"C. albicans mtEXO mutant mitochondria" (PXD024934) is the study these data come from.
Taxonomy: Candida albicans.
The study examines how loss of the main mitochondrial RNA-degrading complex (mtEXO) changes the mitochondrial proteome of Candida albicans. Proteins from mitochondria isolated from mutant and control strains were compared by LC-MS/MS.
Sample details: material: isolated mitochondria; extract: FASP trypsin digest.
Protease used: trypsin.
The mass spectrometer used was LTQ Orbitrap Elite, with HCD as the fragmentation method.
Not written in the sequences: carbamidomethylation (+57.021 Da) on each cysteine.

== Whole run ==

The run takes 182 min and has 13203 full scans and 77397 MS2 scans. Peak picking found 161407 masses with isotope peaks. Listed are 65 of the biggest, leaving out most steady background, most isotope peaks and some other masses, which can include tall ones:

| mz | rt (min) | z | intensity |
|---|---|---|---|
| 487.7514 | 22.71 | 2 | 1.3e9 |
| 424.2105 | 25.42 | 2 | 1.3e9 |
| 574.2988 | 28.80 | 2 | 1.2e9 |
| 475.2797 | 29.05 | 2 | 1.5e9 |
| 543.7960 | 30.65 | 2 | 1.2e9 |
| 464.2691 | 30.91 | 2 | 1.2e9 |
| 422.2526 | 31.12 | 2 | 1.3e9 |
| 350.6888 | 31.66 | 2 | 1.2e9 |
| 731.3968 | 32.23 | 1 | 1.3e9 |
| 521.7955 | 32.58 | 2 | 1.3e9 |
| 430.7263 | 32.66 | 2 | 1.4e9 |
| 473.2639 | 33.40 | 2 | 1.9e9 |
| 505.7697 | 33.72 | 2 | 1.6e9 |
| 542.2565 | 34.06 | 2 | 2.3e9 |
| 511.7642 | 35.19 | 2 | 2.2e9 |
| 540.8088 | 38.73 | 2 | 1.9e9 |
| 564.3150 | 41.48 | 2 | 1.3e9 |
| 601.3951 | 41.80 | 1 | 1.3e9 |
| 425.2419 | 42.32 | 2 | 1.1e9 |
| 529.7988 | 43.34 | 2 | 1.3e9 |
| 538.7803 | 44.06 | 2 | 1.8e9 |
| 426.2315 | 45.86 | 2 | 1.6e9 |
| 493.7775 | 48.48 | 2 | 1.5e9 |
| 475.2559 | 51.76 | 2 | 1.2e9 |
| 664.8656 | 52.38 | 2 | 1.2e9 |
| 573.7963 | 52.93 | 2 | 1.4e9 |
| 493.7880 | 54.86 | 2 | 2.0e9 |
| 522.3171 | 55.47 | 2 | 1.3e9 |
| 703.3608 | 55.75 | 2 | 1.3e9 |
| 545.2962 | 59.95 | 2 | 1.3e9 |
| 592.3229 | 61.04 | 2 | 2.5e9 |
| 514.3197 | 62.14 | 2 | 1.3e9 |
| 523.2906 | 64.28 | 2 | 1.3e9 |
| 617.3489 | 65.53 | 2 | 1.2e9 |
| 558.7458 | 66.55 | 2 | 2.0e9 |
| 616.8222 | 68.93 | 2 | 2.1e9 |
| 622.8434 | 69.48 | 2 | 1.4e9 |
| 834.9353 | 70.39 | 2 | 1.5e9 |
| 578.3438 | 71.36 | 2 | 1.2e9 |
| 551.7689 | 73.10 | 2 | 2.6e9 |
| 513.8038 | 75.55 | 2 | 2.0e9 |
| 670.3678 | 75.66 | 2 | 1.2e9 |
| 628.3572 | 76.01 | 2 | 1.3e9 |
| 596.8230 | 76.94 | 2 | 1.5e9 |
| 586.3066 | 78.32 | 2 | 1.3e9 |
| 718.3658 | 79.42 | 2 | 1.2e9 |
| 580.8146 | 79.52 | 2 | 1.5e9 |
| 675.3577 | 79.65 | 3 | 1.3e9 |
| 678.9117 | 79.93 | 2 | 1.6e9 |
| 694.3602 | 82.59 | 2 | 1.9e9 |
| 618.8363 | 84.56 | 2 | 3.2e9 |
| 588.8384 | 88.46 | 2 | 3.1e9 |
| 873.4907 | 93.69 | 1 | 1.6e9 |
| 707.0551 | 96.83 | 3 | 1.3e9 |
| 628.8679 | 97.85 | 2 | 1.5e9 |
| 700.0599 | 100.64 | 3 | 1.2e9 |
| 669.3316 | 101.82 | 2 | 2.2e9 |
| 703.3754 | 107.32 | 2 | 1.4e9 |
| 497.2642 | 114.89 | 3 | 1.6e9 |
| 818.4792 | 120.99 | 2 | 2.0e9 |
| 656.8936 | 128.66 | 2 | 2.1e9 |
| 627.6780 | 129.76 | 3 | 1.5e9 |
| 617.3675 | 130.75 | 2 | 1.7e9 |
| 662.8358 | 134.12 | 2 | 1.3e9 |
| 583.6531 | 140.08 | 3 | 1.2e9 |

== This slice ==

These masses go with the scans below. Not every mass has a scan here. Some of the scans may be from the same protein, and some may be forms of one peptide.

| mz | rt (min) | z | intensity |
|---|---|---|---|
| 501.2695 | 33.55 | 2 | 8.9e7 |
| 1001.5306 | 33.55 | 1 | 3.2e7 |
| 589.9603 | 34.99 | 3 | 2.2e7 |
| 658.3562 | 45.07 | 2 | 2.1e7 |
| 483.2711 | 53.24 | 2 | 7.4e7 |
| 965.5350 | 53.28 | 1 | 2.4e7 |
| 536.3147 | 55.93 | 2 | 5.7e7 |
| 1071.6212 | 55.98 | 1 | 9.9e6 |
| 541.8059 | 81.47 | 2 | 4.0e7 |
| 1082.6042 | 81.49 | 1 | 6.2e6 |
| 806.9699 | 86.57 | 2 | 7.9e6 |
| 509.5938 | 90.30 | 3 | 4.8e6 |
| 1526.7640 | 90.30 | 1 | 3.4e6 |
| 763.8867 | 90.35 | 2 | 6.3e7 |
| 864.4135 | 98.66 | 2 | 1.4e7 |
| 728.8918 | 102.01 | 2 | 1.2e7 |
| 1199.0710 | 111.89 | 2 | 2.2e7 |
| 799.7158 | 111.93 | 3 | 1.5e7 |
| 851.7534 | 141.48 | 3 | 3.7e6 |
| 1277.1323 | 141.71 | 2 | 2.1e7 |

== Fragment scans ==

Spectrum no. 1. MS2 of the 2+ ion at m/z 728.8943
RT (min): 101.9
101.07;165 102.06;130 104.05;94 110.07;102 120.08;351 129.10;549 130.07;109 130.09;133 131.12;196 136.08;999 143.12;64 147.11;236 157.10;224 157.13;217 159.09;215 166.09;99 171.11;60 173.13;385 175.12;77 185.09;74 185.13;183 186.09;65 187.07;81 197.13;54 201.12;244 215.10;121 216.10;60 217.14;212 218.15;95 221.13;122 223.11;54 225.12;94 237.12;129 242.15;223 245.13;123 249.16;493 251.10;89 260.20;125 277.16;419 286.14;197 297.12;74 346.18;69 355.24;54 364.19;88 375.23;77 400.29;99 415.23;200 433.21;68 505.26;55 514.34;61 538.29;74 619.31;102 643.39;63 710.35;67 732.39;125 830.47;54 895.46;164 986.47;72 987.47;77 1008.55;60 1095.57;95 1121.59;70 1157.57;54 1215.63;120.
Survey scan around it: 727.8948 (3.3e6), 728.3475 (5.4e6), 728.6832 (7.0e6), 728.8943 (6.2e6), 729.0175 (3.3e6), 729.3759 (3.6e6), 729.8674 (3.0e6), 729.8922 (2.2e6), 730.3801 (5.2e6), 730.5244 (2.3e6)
Peak annotations:
101.07,immonium Q
120.08,immonium F
129.10,y1-H2O
130.09,y1-NH3
136.08,immonium Y
147.11,y1
225.12,b2-NH3
242.15,b2
260.20,y2
375.23,y3
538.29,y4
1215.63,y10
Leading candidate: IQTTFNTLYDLK - 90%
Likely interfering peptide: SLYSLYLNTADAK (2+, m/z 729.88): b2 201.12, y2 218.15, b3 364.19, y5 505.26, y6 619.31, y7 732.39, y8 895.46, y9 1008.55, y10 1095.57

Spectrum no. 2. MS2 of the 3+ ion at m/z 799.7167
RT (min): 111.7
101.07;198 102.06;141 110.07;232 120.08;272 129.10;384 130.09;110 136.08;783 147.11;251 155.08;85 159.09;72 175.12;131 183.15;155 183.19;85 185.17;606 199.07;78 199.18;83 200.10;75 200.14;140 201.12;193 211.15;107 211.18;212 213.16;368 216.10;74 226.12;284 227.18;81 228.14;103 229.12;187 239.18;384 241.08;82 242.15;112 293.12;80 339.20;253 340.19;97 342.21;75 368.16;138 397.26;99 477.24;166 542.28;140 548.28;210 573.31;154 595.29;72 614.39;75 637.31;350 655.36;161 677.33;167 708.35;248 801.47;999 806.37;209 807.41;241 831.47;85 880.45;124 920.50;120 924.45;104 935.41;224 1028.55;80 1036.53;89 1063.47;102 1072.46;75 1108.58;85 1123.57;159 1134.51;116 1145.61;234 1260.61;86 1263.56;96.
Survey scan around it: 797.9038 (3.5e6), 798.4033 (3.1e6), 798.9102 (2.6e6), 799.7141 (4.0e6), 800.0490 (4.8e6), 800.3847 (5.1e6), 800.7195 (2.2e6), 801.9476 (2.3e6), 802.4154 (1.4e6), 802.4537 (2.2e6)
Peak annotations:
101.07,immonium Q
102.06,immonium E
120.08,immonium F
136.08,immonium Y
175.12,y1
340.19,internal PIE
368.16,b3
477.24,y4
548.28,y5
595.29,b5
677.33,y6
806.37,y7
924.45,b8
935.41,y8
1063.47,y9
1134.51,y10
1263.56,y11
Leading candidate: FGYVQITDPIEAQEEEASQSR - 99%

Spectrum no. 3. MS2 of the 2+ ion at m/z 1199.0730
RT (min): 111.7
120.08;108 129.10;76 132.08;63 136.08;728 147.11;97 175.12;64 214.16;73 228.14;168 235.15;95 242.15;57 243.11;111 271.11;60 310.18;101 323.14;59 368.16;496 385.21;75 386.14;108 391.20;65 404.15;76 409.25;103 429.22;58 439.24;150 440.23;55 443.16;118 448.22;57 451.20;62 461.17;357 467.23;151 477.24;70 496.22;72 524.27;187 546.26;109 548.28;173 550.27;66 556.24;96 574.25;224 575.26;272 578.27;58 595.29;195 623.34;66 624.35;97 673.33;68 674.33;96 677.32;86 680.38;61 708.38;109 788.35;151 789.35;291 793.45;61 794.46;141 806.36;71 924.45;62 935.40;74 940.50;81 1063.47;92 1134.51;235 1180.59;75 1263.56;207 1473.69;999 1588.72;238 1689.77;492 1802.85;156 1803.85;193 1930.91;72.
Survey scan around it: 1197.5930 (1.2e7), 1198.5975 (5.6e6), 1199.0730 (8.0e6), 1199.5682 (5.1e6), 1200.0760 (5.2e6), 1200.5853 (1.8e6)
The same neutral mass as scan 2, in a different charge state and at about the same time. Recurring here: scan 2's y1, y4, y5, y6, y8, y9, y10 and y11.
Peak annotations:
120.08,immonium F
136.08,immonium Y
175.12,y1
214.16,internal QI-CO
228.14,internal VQ
242.15,internal QI
368.16,b3
391.20,internal YVQ
439.24,a4
448.22,internal GYVQ
467.23,b4
477.24,y4
548.28,y5
578.27,b5-NH3
595.29,b5
677.32,y6
680.38,a6
708.38,b6
924.45,b8
935.40,y8
1063.47,y9
1134.51,y10
1263.56,y11
1473.69,y13
1588.72,y14
1689.77,y15
1802.85,y16
1803.85,y16 isotope
1930.91,y17
Leading candidate: FGYVQITDPIEAQEEEASQSR - 99%

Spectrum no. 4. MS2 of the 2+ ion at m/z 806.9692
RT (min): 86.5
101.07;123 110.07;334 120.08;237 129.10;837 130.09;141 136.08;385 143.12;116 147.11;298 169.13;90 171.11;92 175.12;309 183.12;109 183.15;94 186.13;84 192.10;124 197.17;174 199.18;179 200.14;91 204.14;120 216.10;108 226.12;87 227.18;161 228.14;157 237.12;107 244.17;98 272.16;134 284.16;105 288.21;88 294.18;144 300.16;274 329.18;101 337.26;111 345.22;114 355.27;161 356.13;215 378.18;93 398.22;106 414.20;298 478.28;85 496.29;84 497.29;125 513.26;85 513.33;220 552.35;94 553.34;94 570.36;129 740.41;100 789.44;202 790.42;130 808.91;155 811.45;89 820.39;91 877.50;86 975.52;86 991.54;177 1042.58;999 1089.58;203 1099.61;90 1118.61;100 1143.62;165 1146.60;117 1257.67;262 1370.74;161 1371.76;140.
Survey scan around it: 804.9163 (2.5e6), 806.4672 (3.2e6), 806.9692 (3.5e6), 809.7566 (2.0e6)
Peak annotations:
101.07,immonium Q
120.08,immonium F
175.12,y1
329.18,internal INT
337.26,b3-H2O
355.27,b3
496.29,y4-NH3
552.35,b5-H2O
553.34,b5-NH3
570.36,b5
789.44,y6
1042.58,y9
1099.61,b10
1143.62,y10
1257.67,y11
Leading candidate: KLINTPGVFEPLQR selected as M+1 - 98%

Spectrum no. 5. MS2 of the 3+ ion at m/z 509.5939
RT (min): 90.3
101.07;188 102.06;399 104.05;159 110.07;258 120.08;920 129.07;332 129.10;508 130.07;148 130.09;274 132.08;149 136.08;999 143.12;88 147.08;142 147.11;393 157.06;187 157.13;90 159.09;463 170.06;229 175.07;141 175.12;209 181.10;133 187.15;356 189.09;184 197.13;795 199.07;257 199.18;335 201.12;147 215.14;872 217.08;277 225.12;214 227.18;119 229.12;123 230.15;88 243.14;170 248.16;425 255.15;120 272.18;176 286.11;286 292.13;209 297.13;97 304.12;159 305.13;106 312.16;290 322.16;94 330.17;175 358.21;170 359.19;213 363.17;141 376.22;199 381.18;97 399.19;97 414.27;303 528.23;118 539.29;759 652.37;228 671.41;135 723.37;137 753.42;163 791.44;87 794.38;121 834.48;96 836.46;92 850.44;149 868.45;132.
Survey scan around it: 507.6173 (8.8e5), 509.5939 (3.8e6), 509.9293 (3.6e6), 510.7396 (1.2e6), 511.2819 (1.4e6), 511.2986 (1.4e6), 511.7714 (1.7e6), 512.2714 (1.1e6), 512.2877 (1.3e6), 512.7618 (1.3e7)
Peak annotations:
101.07,immonium Q
102.06,a1
129.10,y1-H2O
130.09,y1-NH3
136.08,immonium Y
147.08,internal SS-CO
147.11,y1
157.06,internal SS-H2O
175.07,internal SS
189.09,internal SE-CO
199.07,internal SE-H2O
201.12,internal IS
215.14,a2
217.08,internal SE
225.12,b2-H2O
229.12,internal LD
230.15,y2-H2O
243.14,b2
248.16,y2
286.11,internal SSE-H2O
292.13,internal YQ
304.12,internal SSE
312.16,b3-H2O
330.17,b3
358.21,y3-H2O
359.19,y3-NH3
376.22,y3
399.19,b4-H2O
528.23,b5-H2O
539.29,y4
652.37,y5
753.42,y6
850.44,y7-H2O
868.45,y7
Leading candidate: EISSELDTLYQTK - 99%

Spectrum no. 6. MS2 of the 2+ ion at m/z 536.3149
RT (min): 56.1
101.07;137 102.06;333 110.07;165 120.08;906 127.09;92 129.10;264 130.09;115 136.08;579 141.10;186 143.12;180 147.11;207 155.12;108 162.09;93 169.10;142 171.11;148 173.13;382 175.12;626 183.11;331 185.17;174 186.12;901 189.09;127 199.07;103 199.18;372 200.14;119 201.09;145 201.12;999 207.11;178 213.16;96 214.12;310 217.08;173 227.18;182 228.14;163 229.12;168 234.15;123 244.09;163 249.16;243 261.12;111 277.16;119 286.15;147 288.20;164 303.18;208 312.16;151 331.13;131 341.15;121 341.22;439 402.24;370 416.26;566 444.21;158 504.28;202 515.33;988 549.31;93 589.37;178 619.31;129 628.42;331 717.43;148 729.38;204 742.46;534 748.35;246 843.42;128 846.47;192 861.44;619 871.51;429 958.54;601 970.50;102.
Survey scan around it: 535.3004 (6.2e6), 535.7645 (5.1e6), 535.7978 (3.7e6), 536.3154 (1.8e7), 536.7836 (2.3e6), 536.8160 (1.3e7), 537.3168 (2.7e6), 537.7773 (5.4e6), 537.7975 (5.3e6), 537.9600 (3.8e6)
Peak annotations:
101.07,immonium Q
102.06,immonium E
173.13,a2
175.12,y1
183.11,b2-H2O
201.12,b2
286.15,y2-NH3
303.18,y2
312.16,b3-H2O
331.13,internal SEN
341.22,internal VIQ
416.26,y3
444.21,b4
515.33,y4
628.42,y5
742.46,y6
871.51,y7
958.54,y8
Leading candidate: LSENIVIQR - 99%

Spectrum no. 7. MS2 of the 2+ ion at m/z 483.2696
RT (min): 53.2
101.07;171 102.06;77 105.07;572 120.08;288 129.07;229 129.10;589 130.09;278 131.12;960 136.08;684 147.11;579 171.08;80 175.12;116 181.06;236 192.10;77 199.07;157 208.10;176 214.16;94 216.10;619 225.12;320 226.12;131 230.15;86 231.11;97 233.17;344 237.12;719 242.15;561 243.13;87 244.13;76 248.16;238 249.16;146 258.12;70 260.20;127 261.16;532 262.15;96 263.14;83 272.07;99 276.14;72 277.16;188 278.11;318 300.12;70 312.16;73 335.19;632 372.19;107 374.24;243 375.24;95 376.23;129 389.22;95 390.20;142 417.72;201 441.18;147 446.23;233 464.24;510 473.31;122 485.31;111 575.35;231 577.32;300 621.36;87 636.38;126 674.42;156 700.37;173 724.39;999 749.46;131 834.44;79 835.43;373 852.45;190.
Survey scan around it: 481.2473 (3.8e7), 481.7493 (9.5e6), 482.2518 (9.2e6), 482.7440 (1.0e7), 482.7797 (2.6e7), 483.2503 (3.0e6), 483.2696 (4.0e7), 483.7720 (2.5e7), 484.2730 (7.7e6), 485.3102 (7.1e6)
Peak annotations:
101.07,immonium Q
102.06,immonium E
120.08,immonium F
129.10,y1-H2O
130.09,y1-NH3
147.11,y1
214.16,a2
225.12,b2-NH3
230.15,y2-H2O
242.15,b2
248.16,y2
335.19,y3
372.19,b3-NH3
389.22,b3
390.20,internal FIE
417.72,y7-H2O^2+
446.23,y4-H2O
464.24,y4
577.32,y5
700.37,b6-H2O
724.39,y6
834.44,y7-H2O
835.43,y7-NH3
852.45,y7
Leading candidate: IQFIESTK - 99%

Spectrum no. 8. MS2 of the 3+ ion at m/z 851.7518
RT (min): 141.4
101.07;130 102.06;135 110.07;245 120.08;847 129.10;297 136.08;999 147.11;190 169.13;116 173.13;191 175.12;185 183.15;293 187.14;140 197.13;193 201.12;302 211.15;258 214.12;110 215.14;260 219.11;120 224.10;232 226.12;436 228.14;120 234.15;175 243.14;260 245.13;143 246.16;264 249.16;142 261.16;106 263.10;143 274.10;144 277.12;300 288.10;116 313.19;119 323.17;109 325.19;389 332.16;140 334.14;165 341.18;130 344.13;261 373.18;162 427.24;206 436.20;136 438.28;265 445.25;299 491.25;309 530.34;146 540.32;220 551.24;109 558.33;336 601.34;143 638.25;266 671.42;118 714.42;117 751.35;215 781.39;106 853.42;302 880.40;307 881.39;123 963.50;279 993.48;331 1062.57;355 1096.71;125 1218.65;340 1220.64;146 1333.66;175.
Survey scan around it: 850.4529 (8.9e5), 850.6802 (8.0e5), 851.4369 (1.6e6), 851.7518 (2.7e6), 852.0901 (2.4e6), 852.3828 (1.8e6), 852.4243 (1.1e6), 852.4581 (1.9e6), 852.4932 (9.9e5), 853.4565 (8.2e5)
Peak annotations:
101.07,immonium Q
102.06,immonium E
129.10,y1-H2O
136.08,immonium Y
147.11,y1
234.15,y2
249.16,a2
325.19,internal PQV
341.18,internal PGSV
344.13,internal PMD
436.20,y4
438.28,internal LPQV
551.24,y5
601.34,b5
714.42,b6
751.35,y7
880.40,y8
993.48,y9
1333.66,y13
Leading candidate: YLPQVLPMDYPGSVIEISDSDSK - 90%
Likely interfering peptide: VTGDLGVVNFVEIDAR (2+, m/z 852.46): y1 175.12, b2 201.12, y2 246.16, b4 373.18, y8 963.50, y9 1062.57, y11 1218.65

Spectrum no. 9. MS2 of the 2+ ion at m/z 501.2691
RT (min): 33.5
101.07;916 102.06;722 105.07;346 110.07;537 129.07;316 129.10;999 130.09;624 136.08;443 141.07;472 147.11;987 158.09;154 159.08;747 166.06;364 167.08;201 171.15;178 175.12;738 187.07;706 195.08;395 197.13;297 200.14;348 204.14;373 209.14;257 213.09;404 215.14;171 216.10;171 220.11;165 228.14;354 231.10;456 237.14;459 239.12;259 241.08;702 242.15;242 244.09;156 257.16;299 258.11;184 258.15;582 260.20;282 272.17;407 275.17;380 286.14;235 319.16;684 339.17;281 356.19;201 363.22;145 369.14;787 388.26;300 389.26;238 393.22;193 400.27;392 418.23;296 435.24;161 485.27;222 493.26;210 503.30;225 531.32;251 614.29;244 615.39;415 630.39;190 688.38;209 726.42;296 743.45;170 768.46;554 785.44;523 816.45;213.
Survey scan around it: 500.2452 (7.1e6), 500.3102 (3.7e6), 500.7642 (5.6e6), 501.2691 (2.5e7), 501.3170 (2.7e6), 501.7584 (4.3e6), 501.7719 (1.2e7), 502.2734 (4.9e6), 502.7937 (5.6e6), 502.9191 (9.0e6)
Peak annotations:
101.07,immonium Q
102.06,a1
129.10,y1-H2O
130.09,y1-NH3
147.11,y1
231.10,a2
241.08,b2-H2O
257.16,y2-H2O
258.15,y2-NH3
275.17,y2
356.19,internal QLN
369.14,b3-H2O
388.26,y3
485.27,y4-NH3
615.39,y5
726.42,y6-NH3
743.45,y6
Leading candidate: EEQLNLQK - 99%

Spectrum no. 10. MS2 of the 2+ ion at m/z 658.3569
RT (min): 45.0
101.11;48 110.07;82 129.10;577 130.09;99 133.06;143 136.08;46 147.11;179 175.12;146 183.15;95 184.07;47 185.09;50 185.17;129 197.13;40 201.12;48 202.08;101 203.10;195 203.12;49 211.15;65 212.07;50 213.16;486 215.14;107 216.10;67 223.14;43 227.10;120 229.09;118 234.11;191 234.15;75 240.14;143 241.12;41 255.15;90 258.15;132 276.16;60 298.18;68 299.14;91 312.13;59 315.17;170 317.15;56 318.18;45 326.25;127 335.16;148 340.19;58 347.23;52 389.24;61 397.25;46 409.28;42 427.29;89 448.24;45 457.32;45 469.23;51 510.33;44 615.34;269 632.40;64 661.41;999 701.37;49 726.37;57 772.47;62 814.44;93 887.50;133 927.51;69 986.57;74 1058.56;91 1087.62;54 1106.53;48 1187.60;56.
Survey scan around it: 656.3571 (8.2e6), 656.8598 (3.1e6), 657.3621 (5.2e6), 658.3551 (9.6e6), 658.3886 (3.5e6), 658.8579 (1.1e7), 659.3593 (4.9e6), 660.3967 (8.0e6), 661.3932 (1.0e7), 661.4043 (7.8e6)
Peak annotations:
101.11,a1
129.10,y1-H2O
130.09,y1-NH3
147.11,y1
240.14,b2-H2O
241.12,b2-NH3
258.15,b2
276.16,y2
389.24,y3
615.34,y5
701.37,b6
726.37,y6-NH3
814.44,y7
1058.56,y9
1187.60,y10
Leading candidate: KEMLAQPELEK - 90%

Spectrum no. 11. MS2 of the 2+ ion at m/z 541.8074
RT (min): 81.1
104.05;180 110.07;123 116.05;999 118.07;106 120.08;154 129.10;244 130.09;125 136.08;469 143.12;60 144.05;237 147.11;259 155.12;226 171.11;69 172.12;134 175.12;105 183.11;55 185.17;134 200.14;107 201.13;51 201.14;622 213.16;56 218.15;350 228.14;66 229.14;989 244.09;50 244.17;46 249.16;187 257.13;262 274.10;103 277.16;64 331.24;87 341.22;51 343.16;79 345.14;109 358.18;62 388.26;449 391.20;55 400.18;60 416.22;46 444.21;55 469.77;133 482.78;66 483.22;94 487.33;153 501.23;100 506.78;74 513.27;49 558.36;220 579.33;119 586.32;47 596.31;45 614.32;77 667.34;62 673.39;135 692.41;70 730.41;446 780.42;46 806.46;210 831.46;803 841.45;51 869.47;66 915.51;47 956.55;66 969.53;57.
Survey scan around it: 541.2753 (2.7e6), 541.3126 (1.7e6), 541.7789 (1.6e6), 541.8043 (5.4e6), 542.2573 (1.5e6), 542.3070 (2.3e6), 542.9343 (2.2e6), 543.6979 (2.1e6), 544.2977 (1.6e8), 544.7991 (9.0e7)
Peak annotations:
136.08,immonium Y
175.12,y1
249.16,a2
277.16,b2
391.20,b3
579.33,y4
692.41,y5
806.46,y6
969.53,y7
Leading candidate: LYNIYQLR - 90%

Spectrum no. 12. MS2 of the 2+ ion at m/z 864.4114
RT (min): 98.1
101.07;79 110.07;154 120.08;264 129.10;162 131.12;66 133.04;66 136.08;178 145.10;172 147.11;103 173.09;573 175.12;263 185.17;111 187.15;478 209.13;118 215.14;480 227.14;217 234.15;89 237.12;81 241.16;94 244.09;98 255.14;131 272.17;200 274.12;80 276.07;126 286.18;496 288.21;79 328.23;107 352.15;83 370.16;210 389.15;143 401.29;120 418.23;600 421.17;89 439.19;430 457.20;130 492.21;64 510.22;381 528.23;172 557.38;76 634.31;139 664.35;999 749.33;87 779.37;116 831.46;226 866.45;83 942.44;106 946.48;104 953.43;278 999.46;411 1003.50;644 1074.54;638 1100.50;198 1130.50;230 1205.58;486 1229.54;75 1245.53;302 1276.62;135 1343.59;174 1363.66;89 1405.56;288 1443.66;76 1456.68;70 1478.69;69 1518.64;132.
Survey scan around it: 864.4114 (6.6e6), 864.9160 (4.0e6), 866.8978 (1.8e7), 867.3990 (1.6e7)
Peak annotations:
120.08,immonium F
129.10,y1-H2O
145.10,a2
147.11,y1
173.09,b2
234.15,y2
286.18,b3
418.23,y4
634.31,y6
749.33,y7
953.43,y9
1100.50,y10
1229.54,y11
1343.59,y12
Leading candidate: TALVNEFGFDSEPSSK - 99%

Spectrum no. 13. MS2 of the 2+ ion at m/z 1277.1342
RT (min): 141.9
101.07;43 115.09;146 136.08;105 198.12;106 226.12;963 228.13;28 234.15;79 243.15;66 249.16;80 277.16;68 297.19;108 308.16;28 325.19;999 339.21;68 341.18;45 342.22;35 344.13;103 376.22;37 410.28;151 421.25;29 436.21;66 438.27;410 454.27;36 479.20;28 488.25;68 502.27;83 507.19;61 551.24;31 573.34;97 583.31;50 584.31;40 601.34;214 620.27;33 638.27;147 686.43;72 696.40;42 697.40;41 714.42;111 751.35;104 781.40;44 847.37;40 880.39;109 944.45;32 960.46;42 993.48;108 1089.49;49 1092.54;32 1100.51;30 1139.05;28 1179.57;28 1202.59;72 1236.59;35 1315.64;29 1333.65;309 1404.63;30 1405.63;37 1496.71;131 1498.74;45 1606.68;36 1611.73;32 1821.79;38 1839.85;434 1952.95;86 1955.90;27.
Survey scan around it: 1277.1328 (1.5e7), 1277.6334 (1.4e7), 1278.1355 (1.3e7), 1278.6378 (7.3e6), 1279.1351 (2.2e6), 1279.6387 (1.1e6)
Same neutral mass as scan 8, in a different charge state and at about the same time. Recurring here: that scan's b6, y2, y4, y5, y7, y8, y9 and y13.
Peak annotations:
101.07,immonium Q
136.08,immonium Y
234.15,y2
249.16,a2
277.16,b2
325.19,internal PQV
339.21,internal LPQ
341.18,internal PGSV
344.13,internal PMD
436.21,y4
438.27,internal LPQV
454.27,internal PGSVI
502.27,b4
507.19,internal PMDY
551.24,y5
573.34,a5
583.31,internal PGSVIE
584.31,b5-NH3
601.34,b5
638.27,y6
686.43,a6
696.40,b6-H2O
697.40,b6-NH3
714.42,b6
751.35,y7
880.39,y8
993.48,y9
1092.54,y10
1139.05,y21^2+
1179.57,y11
1202.59,b10-H2O
1236.59,y12
1315.64,y13-H2O
1333.65,y13
1496.71,y14
1611.73,y15
1839.85,y17
1952.95,y18
Leading candidate: YLPQVLPMDYPGSVIEISDSDSK - 99%

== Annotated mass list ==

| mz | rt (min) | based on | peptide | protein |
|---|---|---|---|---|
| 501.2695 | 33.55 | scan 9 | EEQLNLQK | MRP7 |
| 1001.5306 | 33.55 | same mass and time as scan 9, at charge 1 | EEQLNLQK | MRP7 |
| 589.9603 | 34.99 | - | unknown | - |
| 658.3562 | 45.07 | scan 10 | KEMLAQPELEK | MRP7 |
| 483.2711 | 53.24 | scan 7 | IQFIESTK | MRP7 |
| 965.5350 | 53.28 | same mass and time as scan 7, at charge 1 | IQFIESTK | MRP7 |
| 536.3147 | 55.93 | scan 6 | LSENIVIQR | MRP7 |
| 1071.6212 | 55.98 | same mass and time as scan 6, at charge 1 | LSENIVIQR | MRP7 |
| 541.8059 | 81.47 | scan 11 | LYNIYQLR | MRP7 |
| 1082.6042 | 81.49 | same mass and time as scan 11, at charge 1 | LYNIYQLR | MRP7 |
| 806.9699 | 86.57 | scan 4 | KLINTPGVFEPLQR selected as M+1 | MRP7 |
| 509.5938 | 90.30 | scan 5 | EISSELDTLYQTK | MRP7 |
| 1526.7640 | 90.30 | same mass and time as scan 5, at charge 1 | EISSELDTLYQTK | MRP7 |
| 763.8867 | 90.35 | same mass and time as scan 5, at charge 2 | EISSELDTLYQTK | MRP7 |
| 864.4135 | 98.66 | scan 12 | TALVNEFGFDSEPSSK | MRP7 |
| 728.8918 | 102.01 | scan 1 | IQTTFNTLYDLK | MRP7 |
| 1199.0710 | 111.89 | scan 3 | FGYVQITDPIEAQEEEASQSR | MRP7 |
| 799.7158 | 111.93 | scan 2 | FGYVQITDPIEAQEEEASQSR | MRP7 |
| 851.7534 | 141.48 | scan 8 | YLPQVLPMDYPGSVIEISDSDSK | MRP7 |
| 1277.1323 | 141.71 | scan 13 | YLPQVLPMDYPGSVIEISDSDSK | MRP7 |

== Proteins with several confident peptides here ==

- Scans 1, 2, 3, 4, 5, 6, 7, 8, 9, 10, 11, 12 and 13: 11 peptides of Large ribosomal subunit protein bL27m (MRP7, A0A1D8PRG0). These scans cover residues 133-164, 174-197, 206-213, 224-235, 279-299, 311-324, 331-353 and 359-367 of its 389 residues.